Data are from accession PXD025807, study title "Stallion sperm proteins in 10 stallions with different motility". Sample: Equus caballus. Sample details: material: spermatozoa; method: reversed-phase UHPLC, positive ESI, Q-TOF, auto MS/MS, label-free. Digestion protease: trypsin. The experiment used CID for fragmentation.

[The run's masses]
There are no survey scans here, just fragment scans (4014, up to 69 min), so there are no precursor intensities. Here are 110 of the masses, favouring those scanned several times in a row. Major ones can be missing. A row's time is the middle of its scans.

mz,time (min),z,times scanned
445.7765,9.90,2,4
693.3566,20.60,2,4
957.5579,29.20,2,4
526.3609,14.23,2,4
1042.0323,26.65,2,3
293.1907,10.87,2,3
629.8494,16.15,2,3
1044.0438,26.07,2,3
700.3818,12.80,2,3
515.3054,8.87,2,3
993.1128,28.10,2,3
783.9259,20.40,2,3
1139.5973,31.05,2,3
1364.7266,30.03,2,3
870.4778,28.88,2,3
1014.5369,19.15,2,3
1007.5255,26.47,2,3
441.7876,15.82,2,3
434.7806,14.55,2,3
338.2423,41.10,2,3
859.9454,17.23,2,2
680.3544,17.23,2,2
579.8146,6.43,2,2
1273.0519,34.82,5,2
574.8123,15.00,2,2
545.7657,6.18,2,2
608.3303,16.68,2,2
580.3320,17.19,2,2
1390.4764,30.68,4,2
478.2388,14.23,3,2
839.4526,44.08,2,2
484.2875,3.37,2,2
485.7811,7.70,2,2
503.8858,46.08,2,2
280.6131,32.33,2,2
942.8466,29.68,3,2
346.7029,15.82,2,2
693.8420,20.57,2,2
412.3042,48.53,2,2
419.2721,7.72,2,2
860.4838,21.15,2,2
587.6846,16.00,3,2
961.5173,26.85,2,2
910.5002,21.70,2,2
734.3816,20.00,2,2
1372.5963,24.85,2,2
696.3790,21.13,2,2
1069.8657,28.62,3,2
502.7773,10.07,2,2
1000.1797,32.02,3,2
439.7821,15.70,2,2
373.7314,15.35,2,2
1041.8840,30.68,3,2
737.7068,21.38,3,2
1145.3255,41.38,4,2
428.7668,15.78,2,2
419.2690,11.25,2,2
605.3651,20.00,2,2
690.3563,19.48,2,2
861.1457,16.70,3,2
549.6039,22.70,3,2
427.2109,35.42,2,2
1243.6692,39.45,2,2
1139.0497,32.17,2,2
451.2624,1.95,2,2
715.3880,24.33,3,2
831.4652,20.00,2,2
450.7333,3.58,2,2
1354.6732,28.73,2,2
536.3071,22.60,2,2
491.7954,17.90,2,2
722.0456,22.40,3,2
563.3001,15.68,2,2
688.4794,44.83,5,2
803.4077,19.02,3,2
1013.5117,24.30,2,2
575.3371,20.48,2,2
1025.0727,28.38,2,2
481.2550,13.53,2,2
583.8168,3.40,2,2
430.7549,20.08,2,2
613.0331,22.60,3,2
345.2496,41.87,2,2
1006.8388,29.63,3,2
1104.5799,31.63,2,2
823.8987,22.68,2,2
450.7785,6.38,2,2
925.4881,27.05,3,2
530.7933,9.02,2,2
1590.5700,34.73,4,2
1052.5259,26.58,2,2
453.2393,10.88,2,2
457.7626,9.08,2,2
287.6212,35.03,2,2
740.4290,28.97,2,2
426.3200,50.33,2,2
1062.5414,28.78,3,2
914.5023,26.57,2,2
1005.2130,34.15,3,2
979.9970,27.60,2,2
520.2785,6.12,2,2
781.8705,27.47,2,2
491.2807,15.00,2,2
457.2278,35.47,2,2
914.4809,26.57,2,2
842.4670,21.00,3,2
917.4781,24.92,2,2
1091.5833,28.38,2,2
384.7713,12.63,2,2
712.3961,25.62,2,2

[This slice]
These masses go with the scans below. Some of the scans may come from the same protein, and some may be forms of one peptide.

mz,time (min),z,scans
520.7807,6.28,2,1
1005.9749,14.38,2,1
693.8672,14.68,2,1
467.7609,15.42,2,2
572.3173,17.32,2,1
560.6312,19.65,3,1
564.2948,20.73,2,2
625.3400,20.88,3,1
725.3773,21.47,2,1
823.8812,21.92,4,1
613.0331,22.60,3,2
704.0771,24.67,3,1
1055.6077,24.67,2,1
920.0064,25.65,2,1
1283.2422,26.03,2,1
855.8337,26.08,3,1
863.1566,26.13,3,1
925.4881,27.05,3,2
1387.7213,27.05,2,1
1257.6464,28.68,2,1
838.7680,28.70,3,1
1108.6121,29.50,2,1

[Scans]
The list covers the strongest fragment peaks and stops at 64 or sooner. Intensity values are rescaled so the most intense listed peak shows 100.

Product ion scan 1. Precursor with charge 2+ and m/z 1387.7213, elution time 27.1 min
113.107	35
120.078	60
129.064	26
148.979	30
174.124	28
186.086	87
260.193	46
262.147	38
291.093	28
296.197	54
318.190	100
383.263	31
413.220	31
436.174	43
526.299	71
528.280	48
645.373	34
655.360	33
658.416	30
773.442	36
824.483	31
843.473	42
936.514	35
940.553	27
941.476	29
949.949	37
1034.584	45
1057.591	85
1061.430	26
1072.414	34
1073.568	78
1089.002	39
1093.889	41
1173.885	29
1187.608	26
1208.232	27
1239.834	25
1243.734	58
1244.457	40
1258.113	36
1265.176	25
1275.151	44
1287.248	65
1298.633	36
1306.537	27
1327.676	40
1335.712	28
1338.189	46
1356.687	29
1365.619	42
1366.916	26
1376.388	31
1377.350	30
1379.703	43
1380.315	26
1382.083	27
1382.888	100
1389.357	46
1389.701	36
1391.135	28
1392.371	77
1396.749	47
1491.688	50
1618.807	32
Assignment: VQGQLFGILTTTAQEGGHYDGVEIIK
Confidence: highly likely
Alternative assignments: n/a
Protein: Mitochondria-eating protein (SPATA18, A0A3Q2GWW7)
Fragment matches: b10 (1057.591), y9 (1073.568), b5 (526.299), y25(2+) (1338.189), y2 (260.193), b8 (843.473), y7 (773.442), y12-H2O (1298.633), b24(2+) (1258.113), y8 (936.514), b6-H2O (655.360), b4 (413.220), y6 (658.416), y11 (1187.608)

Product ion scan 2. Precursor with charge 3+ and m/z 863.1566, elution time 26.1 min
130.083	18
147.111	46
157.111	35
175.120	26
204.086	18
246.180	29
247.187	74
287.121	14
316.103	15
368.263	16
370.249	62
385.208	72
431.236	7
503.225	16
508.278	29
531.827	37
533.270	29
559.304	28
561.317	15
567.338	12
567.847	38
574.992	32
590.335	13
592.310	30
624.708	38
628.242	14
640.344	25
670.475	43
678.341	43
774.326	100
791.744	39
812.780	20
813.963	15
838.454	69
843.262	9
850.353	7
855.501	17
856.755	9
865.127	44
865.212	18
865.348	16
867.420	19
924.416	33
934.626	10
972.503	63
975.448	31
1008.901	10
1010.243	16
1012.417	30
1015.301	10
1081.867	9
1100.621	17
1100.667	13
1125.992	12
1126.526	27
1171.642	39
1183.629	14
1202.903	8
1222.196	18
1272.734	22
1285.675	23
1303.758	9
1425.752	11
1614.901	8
Assignment: GVAGALRPLVQAAVTPAPEPPVLDVK with a sodium ion in place of a proton (+21.982 Da) (unlocalised)
Confidence: less likely
Alternative assignments: n/a
Protein: Cytochrome b-c1 complex subunit Rieske, mitochondrial (UQCRFS1, F6QGE9), if the peptide is right
Fragment matches: y1 (147.111), b24(2+) (1171.642), b11(2+) (531.827), y11(2+) (592.310), y9(2+) (508.278), y2 (246.180), y11 (1183.629), b12(2+) (567.338)

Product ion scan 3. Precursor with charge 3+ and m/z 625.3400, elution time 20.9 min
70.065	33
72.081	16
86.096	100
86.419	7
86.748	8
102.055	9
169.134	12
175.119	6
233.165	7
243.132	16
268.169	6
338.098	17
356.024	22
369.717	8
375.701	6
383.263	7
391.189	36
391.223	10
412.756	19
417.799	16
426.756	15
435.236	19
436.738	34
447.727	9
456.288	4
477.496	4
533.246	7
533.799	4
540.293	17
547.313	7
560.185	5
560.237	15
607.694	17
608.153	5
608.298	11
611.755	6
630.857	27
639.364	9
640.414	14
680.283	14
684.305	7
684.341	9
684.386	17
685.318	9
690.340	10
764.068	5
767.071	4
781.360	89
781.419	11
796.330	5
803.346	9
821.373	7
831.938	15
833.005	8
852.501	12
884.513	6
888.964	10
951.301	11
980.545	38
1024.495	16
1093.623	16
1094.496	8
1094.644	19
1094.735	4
Assignment: VLSRPNALELPSMYQR
Confidence: highly likely
Alternative assignments: n/a
Protein: Prohibitin (PHB2, F6XXH8)
Fragment matches: L/I immonium (86.096), y6 (781.360), b9 (980.545), y6(2+) (391.189), P immonium (70.065), b12-NH3(2+) (630.857), V immonium (72.081), b10 (1093.623), int(LE) (243.132), b12(2+) (639.364), E immonium (102.055), y7(2+) (447.727), b7(2+) (369.717), y5 (684.305), b10(2+) (547.313), b5-H2O(2+) (268.169), y1 (175.119), b4 (456.288)

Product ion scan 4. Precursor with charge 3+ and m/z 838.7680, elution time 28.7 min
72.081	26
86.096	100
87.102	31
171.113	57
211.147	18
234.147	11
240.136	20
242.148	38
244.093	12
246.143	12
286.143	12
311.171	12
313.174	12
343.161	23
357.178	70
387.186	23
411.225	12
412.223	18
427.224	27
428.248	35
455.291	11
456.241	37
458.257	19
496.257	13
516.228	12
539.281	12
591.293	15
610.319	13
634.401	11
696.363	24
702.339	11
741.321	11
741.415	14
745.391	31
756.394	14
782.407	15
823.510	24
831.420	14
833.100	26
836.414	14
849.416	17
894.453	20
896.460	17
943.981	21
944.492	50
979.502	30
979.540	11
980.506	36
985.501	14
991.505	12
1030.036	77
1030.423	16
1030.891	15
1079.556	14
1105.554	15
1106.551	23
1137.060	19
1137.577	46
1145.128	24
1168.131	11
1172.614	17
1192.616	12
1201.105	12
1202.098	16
Assignment: LGADVTAVEFLGHVGGVGIDMEISK
Confidence: almost certain
Alternative assignments: n/a
Protein: Dihydrolipoyl dehydrogenase (DLD, F6U3F1)
Fragment matches: L/I immonium (86.096), y20(2+) (1030.036), b4 (357.178), b2 (171.113), b3 (242.148), b5 (456.241), a5 (428.248), y19(2+) (979.502), V immonium (72.081), p-NH3(3+) (833.100), b14-H2O(2+) (696.363), int(ADVT) (387.186), int(GADV) (343.161), y18(2+) (943.981), y17(2+) (894.453), y22(2+) (1137.060), y4-H2O (458.257), y23(2+) (1172.614), y11 (1105.554), b18-H2O(2+) (831.420), b10-H2O (985.501), y15(2+) (756.394), y21(2+) (1079.556), b7-H2O (610.319), y9(2+) (496.257), y9 (991.505), y24-NH3(2+) (1192.616), y24(2+) (1201.105), int(GAD) (244.093), b6-H2O (539.281), y2 (234.147)

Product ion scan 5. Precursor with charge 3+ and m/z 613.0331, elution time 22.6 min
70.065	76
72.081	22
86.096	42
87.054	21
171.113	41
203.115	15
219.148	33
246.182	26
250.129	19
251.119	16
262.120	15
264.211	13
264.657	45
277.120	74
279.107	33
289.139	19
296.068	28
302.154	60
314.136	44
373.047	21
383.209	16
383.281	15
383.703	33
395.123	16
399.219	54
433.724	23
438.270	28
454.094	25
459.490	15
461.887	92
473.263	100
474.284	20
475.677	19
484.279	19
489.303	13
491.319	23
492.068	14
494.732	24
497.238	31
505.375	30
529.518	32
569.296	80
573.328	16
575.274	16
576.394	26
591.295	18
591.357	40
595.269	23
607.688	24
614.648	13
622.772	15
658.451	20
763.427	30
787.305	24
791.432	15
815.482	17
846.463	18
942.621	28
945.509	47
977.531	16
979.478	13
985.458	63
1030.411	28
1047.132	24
Assignment: unidentified

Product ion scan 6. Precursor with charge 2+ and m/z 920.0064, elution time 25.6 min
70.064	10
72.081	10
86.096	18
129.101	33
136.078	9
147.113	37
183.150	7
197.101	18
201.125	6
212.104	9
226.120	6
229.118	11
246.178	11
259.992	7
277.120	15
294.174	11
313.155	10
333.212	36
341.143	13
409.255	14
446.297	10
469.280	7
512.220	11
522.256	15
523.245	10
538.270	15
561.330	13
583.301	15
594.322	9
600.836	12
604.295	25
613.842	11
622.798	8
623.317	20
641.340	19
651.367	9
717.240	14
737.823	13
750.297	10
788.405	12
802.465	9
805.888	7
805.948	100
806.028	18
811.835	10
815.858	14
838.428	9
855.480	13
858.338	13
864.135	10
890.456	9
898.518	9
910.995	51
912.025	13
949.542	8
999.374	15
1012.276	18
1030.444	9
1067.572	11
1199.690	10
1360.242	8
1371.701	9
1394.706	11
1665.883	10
Assignment: EVPNTVHLFQLDISVK
Confidence: almost certain
Alternative assignments: n/a
Protein: NADH dehydrogenase [ubiquinone] 1 alpha subcomplex subunit 6 (NDUFA6, A0A9L0T724)
Fragment matches: y14(2+) (805.948), p-H2O(2+) (910.995), y1 (147.113), y3 (333.212), y1-H2O (129.101), L/I immonium (86.096), b10(2+) (583.301), y15(2+) (855.480), y5 (561.330), b14-H2O(2+) (788.405), b2 (229.118), y2 (246.178), V immonium (72.081), b5-H2O (523.245), y4 (446.297), P immonium (70.064), y10 (1199.690), b15-NH3(2+) (838.428), int(PN) (212.104), y7 (802.465), y8 (949.542), a2 (201.125)

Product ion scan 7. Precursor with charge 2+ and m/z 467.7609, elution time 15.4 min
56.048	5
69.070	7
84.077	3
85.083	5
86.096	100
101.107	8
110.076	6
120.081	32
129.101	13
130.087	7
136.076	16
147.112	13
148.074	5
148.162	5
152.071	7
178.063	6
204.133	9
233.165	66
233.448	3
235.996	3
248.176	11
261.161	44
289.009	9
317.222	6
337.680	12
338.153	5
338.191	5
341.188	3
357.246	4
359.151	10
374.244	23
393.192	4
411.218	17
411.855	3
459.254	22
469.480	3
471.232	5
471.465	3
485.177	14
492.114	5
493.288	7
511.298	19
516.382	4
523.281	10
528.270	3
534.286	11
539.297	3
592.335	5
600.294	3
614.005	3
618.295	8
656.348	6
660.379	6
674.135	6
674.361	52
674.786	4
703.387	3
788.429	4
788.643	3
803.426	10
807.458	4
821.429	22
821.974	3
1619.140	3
Assignment: LFYHGLGK
Confidence: almost certain
Alternative assignments: n/a
Protein: NADH-cytochrome b5 reductase (CYB5R2, A0A9L0TM57)
Fragment matches: L/I immonium (86.096), a2 (233.165), y6 (674.361), b2 (261.161), F immonium (120.081), y4 (374.244), y7 (821.429), p-NH3(2+) (459.254), y5 (511.298), y7(2+) (411.218), Y immonium (136.076), y1 (147.112), y1-H2O (129.101), y6(2+) (337.680), y2 (204.133), K immonium (101.107), b5 (618.295), y1-NH3 (130.087), y3 (317.222), int(YHGL) (471.232), b5-H2O (600.294)

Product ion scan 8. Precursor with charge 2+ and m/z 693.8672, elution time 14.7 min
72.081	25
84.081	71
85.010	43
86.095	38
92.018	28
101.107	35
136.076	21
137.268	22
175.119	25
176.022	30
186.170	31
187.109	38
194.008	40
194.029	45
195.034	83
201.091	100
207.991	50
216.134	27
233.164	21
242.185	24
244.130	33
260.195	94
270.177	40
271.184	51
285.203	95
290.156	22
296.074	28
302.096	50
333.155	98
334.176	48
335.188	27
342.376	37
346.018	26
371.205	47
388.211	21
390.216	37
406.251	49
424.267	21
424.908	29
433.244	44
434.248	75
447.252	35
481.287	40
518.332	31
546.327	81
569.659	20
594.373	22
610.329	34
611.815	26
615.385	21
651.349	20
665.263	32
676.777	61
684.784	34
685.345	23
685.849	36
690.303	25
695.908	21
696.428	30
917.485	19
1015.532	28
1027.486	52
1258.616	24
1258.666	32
Assignment: KDQVDADLINAGK
Confidence: highly likely
Alternative assignments: n/a
Protein: 3-oxoacid CoA-transferase (OXCT2, A0A9L0S1J1)
Fragment matches: K-NH3 immonium (84.081), y4-H2O (371.205), L/I immonium (86.095), y2-NH3 (187.109), p-NH3(2+) M+1 (685.849), a1 (101.107), b2 (244.130), y10 (1015.532), a2 (216.134), b12-H2O(2+) (611.815), V immonium (72.081), y12 (1258.616), p-NH3(2+) (685.345), y6 (615.385)

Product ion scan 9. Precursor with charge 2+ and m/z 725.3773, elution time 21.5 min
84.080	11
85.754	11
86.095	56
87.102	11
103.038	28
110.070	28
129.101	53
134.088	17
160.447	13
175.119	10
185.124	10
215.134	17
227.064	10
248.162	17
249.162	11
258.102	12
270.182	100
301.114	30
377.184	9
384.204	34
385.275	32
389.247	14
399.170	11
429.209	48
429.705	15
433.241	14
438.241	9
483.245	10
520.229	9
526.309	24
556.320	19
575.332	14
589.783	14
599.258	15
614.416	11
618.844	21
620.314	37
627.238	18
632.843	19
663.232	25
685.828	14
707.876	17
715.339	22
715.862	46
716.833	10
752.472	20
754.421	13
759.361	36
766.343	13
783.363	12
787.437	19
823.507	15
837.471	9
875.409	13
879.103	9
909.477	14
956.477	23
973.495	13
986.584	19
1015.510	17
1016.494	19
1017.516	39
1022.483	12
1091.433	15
Assignment: GQDYYALLHITR
Confidence: almost certain
Alternative assignments: n/a
Protein: DnaJ homolog subfamily B member 13 (DNAJB13, F7ADS6)
Fragment matches: L/I immonium (86.095), b3 (301.114), H immonium (110.070), y4 (526.309), y6 (752.472), y8 (986.584), y10(2+) (632.843), b5 (627.238), y7 (823.507), y3 (389.247), y9(2+) (575.332), y1 (175.119)

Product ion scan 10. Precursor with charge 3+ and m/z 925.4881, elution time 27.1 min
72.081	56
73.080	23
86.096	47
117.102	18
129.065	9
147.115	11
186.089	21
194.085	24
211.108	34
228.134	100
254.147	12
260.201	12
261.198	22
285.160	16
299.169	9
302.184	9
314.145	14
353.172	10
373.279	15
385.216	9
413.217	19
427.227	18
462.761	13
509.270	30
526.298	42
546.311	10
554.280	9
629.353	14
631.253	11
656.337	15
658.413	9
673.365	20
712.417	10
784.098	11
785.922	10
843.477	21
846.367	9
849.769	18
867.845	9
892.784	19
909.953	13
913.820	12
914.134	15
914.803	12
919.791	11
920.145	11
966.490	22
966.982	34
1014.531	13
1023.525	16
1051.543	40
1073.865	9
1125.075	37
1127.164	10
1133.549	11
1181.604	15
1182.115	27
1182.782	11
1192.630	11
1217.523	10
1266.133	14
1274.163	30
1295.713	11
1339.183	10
Same neutral mass as scan 1, in a different charge state and at about the same time. Recurring here: scan 1's b4, b5, b8, y2 and y6.
Assignment: VQGQLFGILTTTAQEGGHYDGVEIIK
Confidence: highly likely
Alternative assignments: n/a
Protein: Mitochondria-eating protein (SPATA18, A0A3Q2GWW7)
Fragment matches: b2 (228.134), V immonium (72.081), L/I immonium (86.096), b5 (526.298), y20(2+) (1051.543), y21(2+) (1125.075), b2-NH3 (211.108), y24(2+) (1274.163), b5-NH3 (509.270), y22(2+) M+1 (1182.115), y18(2+) (966.490), int(QG) (186.089), b8 (843.477), b6 (673.365), b4 (413.217), int(QGQL) (427.227), b3 (285.160), y3 (373.279), y22(2+) (1181.604), b6-NH3 (656.337), int(QGQ) (314.145), y17(2+) (909.953), y19-NH3(2+) (1014.531), y2 (260.201), p-NH3(3+) (919.791), y1 (147.115), int(GQL) (299.169), y6 (658.413)

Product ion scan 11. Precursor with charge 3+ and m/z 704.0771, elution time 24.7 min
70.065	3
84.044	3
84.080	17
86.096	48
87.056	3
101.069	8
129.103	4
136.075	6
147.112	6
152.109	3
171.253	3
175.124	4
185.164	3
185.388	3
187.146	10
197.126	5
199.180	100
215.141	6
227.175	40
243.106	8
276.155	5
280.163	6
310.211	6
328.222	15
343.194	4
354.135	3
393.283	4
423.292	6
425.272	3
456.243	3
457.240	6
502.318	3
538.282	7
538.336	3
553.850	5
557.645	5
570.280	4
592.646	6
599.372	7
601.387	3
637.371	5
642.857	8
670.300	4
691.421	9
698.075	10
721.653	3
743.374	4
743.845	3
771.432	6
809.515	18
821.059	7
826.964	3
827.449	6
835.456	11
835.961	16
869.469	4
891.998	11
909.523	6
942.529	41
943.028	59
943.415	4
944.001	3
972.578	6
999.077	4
Assignment: LITLQNPETKYPLPLIEK
Confidence: almost certain
Alternative assignments: n/a
Protein: NADH-cytochrome b5 reductase (CYB5R2, A0A9L0TM57)
Fragment matches: a2 (199.180), y16(2+) M+1 (943.028), L/I immonium (86.096), y16(2+) (942.529), b2 (227.175), y7 (809.515), K-NH3 immonium (84.080), y14(2+) M+1 (835.961), b3 (328.222), y14(2+) (835.456), y15(2+) (891.998), p-H2O(3+) (698.075), b11-NH3(2+) (642.857), Q immonium (101.069), y5 (599.372), y13(2+) (771.432), int(IT) (215.141), int(TLQN) (457.240), y1 (147.112), y8 (972.578), b4-H2O (423.292), b16-NH3(2+) (909.523), Y immonium (136.075), b3-H2O (310.211), y2 (276.155), y17(2+) (999.077), int(TLQ) (343.194), y1-H2O (129.103), y14-NH3(2+) (826.964), P immonium (70.065), E-H2O immonium (84.044), y4 (502.318), N immonium (87.056), int(PETK) (456.243)

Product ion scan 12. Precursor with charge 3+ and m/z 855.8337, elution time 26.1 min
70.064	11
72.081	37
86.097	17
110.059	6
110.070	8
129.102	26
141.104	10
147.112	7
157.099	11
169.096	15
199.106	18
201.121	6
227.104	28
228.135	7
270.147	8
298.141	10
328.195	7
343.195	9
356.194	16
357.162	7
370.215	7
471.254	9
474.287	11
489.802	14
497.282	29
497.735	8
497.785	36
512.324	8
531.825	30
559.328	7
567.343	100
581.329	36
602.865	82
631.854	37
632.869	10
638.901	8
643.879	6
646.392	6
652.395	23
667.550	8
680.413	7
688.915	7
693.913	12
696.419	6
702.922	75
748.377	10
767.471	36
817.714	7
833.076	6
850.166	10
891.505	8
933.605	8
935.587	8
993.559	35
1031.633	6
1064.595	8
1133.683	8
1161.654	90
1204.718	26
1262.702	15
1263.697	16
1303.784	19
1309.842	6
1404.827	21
Assignment: GVAGALRPLVQAAVTPAPEPPVLDVK
Confidence: almost certain
Alternative assignments: n/a
Protein: Cytochrome b-c1 complex subunit Rieske, mitochondrial (UQCRFS1, F6QGE9)
Fragment matches: b12(2+) (567.343), y11 (1161.654), b13(2+) (602.865), b15(2+) (702.922), y12(2+) (631.854), V immonium (72.081), y11(2+) (581.329), y9(2+) M+1 (497.785), y7 (767.471), y9 (993.559), b11(2+) (531.825), y9(2+) (497.282), int(PE) (227.104), b13 (1204.718), a2 (129.102), b14(2+) (652.395), b15 (1404.827), b14 (1303.784), int(TP) (199.106), L/I immonium (86.097), y12 M+1 (1263.697), b5 (356.194), int(PA) (169.096), y12 (1262.702), b15-H2O(2+) (693.913), y4 (474.287), b2 (157.099), P immonium (70.064), int(PA-CO) (141.104), int(APE) (298.141), p-NH3(3+) (850.166), y3-H2O (343.195), b12 (1133.683), y10 (1064.595), b19-NH3(2+) (891.505), int(TPA) (270.147), y1 (147.112), b3 (228.135), b14-NH3(2+) (643.879), int(VT) (201.121)

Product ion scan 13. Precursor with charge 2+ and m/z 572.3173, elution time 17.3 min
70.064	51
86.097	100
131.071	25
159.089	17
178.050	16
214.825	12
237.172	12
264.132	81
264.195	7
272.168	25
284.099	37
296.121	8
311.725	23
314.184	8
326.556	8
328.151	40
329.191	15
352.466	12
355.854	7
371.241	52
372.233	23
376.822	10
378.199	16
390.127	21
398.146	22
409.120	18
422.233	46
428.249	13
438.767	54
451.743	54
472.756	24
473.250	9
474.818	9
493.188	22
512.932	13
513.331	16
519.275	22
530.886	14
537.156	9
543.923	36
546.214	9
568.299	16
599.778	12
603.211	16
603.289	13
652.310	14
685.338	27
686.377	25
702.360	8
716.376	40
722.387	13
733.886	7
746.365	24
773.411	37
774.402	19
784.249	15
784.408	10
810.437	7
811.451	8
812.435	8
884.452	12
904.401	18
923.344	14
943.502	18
Assignment: ISGLGLTPEEK
Confidence: less likely
Alternative assignments: n/a
Protein: Apoptosis-inducing factor 1, mitochondrial (AIFM1, F6WXF6), if the peptide is right
Fragment matches: L/I immonium (86.097), P immonium (70.064), y6 (716.376), y7 (773.411), y9 (943.502), y7-H2O(2+) (378.199), b5 (428.249), y5 (603.289)

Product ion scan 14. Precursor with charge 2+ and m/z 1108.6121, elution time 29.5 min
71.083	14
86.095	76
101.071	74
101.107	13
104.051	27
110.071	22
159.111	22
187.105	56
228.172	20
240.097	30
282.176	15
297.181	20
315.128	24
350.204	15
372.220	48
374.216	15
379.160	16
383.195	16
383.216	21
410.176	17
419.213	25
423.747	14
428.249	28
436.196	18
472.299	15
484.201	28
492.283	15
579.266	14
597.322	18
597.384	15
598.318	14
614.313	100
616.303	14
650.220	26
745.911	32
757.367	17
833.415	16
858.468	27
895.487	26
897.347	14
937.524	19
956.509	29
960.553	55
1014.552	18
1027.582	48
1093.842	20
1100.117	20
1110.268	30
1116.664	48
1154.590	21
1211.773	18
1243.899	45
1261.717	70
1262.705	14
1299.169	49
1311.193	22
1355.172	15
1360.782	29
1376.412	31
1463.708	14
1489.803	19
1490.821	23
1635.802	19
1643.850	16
Assignment: VSLQADIEVTSILHISSIYK
Confidence: highly likely
Alternative assignments: n/a
Protein: Calcium-binding tyrosine phosphorylation-regulated protein (CABYR, A0A3Q2H8I8)
Fragment matches: b6 (614.313), L/I immonium (86.095), Q immonium (101.071), y11 (1261.717), b2 (187.105), y8 (960.553), y12 (1360.782), b4 (428.249), int(QAD) (315.128), H immonium (110.071), a2 (159.111), p-NH3(2+) (1100.117), y13 (1489.803), y5 (597.322), y4-H2O (492.283), b3-H2O (282.176), K immonium (101.107)

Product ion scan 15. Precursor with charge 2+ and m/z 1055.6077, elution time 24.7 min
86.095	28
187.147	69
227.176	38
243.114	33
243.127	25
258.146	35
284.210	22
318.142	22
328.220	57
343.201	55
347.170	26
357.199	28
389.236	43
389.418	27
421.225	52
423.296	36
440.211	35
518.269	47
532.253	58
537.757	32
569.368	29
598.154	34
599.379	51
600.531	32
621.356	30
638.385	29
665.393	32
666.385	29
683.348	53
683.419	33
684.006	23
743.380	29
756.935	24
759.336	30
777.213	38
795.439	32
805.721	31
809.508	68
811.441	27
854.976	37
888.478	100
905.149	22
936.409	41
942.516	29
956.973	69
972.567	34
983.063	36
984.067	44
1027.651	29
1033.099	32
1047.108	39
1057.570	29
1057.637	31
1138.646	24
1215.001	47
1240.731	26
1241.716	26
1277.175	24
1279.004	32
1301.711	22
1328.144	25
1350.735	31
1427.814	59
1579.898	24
Same neutral mass as scan 11, in a different charge state and at about the same time. The peaks in common include that scan's b2, b3, y5, y7, y8 and y16(2+).
Assignment: LITLQNPETKYPLPLIEK
Confidence: highly likely
Alternative assignments: n/a
Protein: NADH-cytochrome b5 reductase (CYB5R2, A0A9L0TM57)
Fragment matches: y7 (809.508), y12 (1427.814), b3 (328.220), y5 (599.379), y3 (389.236), p-NH3(2+) (1047.108), b2 (227.176), b4-H2O (423.296), y2-H2O (258.146), y8 (972.567), b6 (683.419), b6-H2O (665.393), b6-NH3 (666.385), y16(2+) (942.516), b5 (569.368), L/I immonium (86.095), b10 (1138.646), b11 (1301.711)

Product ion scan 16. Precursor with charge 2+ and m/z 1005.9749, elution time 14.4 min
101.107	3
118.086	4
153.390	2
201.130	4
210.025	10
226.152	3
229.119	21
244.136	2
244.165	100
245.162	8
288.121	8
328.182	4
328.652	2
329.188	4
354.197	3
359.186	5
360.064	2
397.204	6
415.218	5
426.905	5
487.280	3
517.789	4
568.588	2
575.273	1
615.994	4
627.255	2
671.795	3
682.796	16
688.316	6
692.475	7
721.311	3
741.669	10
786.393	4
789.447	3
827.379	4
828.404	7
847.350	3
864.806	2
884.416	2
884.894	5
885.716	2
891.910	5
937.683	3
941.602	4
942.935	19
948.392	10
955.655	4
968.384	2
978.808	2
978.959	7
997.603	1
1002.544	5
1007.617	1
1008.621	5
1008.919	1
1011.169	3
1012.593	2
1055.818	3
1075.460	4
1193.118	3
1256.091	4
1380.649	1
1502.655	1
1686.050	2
Assignment: DIVSTDAEFDESSKKDPK
Confidence: highly likely
Alternative assignments: n/a
Protein: Cylicin 1 (CYLC1, A0A9L0TK52)
Fragment matches: y2 (244.165), b2 (229.119), b4-H2O (397.204), y3 (359.186), y16(2+) (891.910), b4 (415.218), b3 (328.182), b10-H2O (1075.460), y2-H2O (226.152), y4 (487.280), y7 (789.447), K immonium (101.107), b16(2+) (884.416), y12 (1380.649)

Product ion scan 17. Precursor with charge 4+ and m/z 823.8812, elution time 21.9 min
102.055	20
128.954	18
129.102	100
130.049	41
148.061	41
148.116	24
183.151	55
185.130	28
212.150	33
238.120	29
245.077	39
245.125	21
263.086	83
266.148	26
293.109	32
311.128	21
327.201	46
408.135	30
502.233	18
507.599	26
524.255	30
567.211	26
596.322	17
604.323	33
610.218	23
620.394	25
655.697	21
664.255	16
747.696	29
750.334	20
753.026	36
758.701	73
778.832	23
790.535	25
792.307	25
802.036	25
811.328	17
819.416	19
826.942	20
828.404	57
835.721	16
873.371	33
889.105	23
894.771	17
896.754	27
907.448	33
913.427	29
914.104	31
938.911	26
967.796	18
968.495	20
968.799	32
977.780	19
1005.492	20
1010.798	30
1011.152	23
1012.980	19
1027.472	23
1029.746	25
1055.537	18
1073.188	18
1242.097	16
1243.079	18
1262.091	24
Assignment: SKPFPWGDGNHTLFHNSHVNPLPTGYEDE
Confidence: about even
Alternative assignments: n/a
Protein: Cytochrome c oxidase subunit (COX6A1, F6RVC7), if the peptide is right
Fragment matches: y2 (263.086), b22(3+) (828.404), y1-H2O (130.049), y1 (148.061), y2-H2O (245.077), b27(3+) (1010.798), y7-H2O (792.307), E immonium (102.055), b26(3+) (967.796), b22(2+) (1242.097)

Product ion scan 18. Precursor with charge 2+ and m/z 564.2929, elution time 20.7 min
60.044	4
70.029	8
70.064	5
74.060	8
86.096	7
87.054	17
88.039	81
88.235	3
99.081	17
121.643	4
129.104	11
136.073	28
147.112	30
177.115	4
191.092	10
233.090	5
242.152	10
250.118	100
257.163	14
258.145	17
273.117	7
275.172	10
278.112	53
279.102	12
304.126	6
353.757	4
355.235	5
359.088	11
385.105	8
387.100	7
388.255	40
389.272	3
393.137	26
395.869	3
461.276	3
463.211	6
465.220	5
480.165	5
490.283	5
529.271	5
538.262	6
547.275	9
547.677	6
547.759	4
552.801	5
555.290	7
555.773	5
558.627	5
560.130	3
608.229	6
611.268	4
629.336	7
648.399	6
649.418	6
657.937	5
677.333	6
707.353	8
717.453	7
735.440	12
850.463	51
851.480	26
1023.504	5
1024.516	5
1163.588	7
Assignment: NYDSFLLQK
Confidence: almost certain
Alternative assignments: n/a
Protein: BTB domain-containing protein (LOC100066986, F7A6Z7)
Fragment matches: a2 (250.118), D immonium (88.039), b2 (278.112), y7 (850.463), y3 (388.255), y1 (147.112), Y immonium (136.073), b3 (393.137), y2-NH3 (258.145), a1 (87.054), y6 (735.440), y2 (275.172), p-H2O(2+) (555.290), L/I immonium (86.096), y5 (648.399), b4 (480.165), int(LLQ) (355.235), p-NH3(2+) (555.773), S immonium (60.044), int(SFLL) (461.276)

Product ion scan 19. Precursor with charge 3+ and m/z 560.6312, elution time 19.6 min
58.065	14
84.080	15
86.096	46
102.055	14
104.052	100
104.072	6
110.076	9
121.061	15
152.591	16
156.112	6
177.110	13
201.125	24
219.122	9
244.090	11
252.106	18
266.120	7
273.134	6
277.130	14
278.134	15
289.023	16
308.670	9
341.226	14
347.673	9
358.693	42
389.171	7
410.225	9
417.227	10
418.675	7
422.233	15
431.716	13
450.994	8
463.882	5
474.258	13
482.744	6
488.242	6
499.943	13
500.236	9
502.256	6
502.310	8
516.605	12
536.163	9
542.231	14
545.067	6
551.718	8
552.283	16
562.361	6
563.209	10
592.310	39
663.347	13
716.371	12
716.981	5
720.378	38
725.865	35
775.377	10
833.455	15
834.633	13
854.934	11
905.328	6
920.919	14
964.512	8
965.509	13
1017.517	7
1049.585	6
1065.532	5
Assignment: GGHIHLTMLGAMQVSK
Confidence: almost certain
Alternative assignments: n/a
Protein: 3-oxoacid CoA-transferase (OXCT2, A0A9L0S1J1)
Fragment matches: M immonium (104.052), L/I immonium (86.096), b7(2+) (358.693), y5 (592.310), y7 (720.378), b3 (252.106), K-NH3 immonium (84.080), y8 (833.455), y6 (663.347), b7 (716.371), y8(2+) (417.227), y9 (964.512), b10 (1017.517), b5 (502.256), y9(2+) (482.744), y10 (1065.532)

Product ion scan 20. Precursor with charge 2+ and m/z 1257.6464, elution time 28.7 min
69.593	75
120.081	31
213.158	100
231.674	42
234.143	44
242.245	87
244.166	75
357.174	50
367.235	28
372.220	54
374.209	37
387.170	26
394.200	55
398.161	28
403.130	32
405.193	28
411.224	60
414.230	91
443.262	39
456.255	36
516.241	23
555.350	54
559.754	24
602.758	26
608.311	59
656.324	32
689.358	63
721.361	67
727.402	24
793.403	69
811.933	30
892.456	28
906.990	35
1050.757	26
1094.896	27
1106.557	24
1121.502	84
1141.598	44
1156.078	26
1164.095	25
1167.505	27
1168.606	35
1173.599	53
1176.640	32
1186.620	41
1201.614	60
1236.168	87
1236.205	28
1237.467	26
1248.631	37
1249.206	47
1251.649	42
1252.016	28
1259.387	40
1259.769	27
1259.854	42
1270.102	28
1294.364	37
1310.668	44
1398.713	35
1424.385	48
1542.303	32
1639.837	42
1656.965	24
Assignment: LGADVTAVEFLGHVGGVGIDMEISK
Confidence: highly likely
Alternative assignments: n/a
Protein: Dihydrolipoyl dehydrogenase (DLD, F6U3F1)
Fragment matches: b12 (1173.599), b4 (357.174), y2 (234.143), b13 (1310.668), y12-H2O (1186.620), p-H2O(2+) (1248.631), y14 (1398.713), F immonium (120.081), b17(2+) (811.933), y8 (892.456), y23-NH3(2+) (1164.095), b8 (727.402)

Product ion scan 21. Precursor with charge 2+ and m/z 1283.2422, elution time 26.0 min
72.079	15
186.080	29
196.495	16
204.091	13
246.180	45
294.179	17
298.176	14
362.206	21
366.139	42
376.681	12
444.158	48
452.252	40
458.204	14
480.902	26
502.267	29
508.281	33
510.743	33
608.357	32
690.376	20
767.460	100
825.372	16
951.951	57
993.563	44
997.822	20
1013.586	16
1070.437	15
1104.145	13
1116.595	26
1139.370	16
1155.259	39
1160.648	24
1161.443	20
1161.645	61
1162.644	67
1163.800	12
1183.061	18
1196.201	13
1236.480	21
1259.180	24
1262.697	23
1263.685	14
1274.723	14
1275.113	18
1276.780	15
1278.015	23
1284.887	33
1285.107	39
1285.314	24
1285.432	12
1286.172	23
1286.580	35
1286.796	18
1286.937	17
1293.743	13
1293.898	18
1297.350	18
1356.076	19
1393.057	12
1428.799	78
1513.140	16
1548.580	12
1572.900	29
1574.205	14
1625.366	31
The same neutral mass as scan 12, at another charge and at about the same time. Shared peaks include scan 12's y7, y9, y11 and y12.
Assignment: GVAGALRPLVQAAVTPAPEPPVLDVK
Confidence: about even
Alternative assignments: n/a
Protein: Cytochrome b-c1 complex subunit Rieske, mitochondrial (UQCRFS1, F6QGE9), if the peptide is right
Fragment matches: y7 (767.460), y11 M+1 (1162.644), y11 (1161.645), y2 (246.180), y9 (993.563), b7-NH3 (608.357), b17 (1572.900), b24(2+) (1160.648), y12 (1262.697), int(PPV) (294.179), V immonium (72.079), int(VTP) (298.176), p-NH3(2+) (1274.723), y24-H2O(2+) (1196.201)

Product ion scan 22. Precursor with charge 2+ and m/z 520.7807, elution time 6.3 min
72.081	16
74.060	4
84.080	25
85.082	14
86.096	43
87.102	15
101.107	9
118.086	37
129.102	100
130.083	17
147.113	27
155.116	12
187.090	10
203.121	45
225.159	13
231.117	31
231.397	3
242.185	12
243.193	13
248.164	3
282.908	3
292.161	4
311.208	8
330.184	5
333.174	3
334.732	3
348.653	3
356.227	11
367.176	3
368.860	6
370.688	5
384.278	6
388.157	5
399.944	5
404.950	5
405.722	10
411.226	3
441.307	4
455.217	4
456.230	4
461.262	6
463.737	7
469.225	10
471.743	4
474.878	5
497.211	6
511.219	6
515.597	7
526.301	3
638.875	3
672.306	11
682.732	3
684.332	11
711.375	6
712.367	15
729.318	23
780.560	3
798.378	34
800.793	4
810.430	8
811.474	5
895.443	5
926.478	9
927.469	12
Assignment: VMVSYKGEK
Confidence: about even
Alternative assignments: IKNLC[Carbamidomethyl]YTK via the M+1 peak [less likely]
Different peptides fit this precursor.
Protein: Heat shock 70 kDa protein 1-like (HSPA1L, A0A9L0QWJ4), if the peptide is right
Fragment matches under the best match: y1-H2O (129.102), a2 (203.121), b2 (231.117), y1 (147.113), K-NH3 immonium (84.080), V immonium (72.081), y7(2+) (405.722), K immonium (101.107), y7 (810.430), y6 (711.375), b3 (330.184), y3 (333.174)

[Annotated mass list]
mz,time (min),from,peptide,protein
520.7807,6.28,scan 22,VMVSYKGEK (uncertain),"HSPA1L, if the peptide is right"
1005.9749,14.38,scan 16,DIVSTDAEFDESSKKDPK,CYLC1
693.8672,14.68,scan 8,KDQVDADLINAGK,OXCT2
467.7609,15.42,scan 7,LFYHGLGK,CYB5R2
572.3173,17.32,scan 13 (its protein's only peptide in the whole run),ISGLGLTPEEK (only a guess),"AIFM1, if the peptide is right (rests on one peptide)"
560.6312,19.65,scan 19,GGHIHLTMLGAMQVSK,OXCT2
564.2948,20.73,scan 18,NYDSFLLQK,BTB domain-containing protein (F7A6Z7)
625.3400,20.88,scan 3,VLSRPNALELPSMYQR,PHB2
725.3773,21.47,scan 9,GQDYYALLHITR,DNAJB13
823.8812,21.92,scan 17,SKPFPWGDGNHTLFHNSHVNPLPTGYEDE (uncertain),"COX6A1, if the peptide is right"
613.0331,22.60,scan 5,unknown,-
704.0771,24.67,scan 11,LITLQNPETKYPLPLIEK,CYB5R2
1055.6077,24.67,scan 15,LITLQNPETKYPLPLIEK,CYB5R2
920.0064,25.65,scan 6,EVPNTVHLFQLDISVK,NDUFA6
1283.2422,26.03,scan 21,GVAGALRPLVQAAVTPAPEPPVLDVK (uncertain),"UQCRFS1, if the peptide is right"
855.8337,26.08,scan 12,GVAGALRPLVQAAVTPAPEPPVLDVK,UQCRFS1
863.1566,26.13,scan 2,"GVAGALRPLVQAAVTPAPEPPVLDVK, carrying a sodium ion in place of a proton (+21.982 Da) at an undetermined site (only a guess)","UQCRFS1, if the peptide is right"
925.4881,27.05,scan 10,VQGQLFGILTTTAQEGGHYDGVEIIK,SPATA18
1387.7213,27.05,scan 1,VQGQLFGILTTTAQEGGHYDGVEIIK,SPATA18
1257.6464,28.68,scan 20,LGADVTAVEFLGHVGGVGIDMEISK,DLD
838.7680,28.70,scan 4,LGADVTAVEFLGHVGGVGIDMEISK,DLD
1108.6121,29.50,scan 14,VSLQADIEVTSILHISSIYK,CABYR

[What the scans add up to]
- Scans 7, 11 and 15: 2 peptides of NADH-cytochrome b5 reductase (CYB5R2, A0A9L0TM57). These scans cover residues 37-54 and 153-160 of its 305 residues.
- Scans 8 and 19: 2 peptides of 3-oxoacid CoA-transferase (OXCT2, A0A9L0S1J1). These scans cover residues 455-467 and 490-505 of its 656 residues.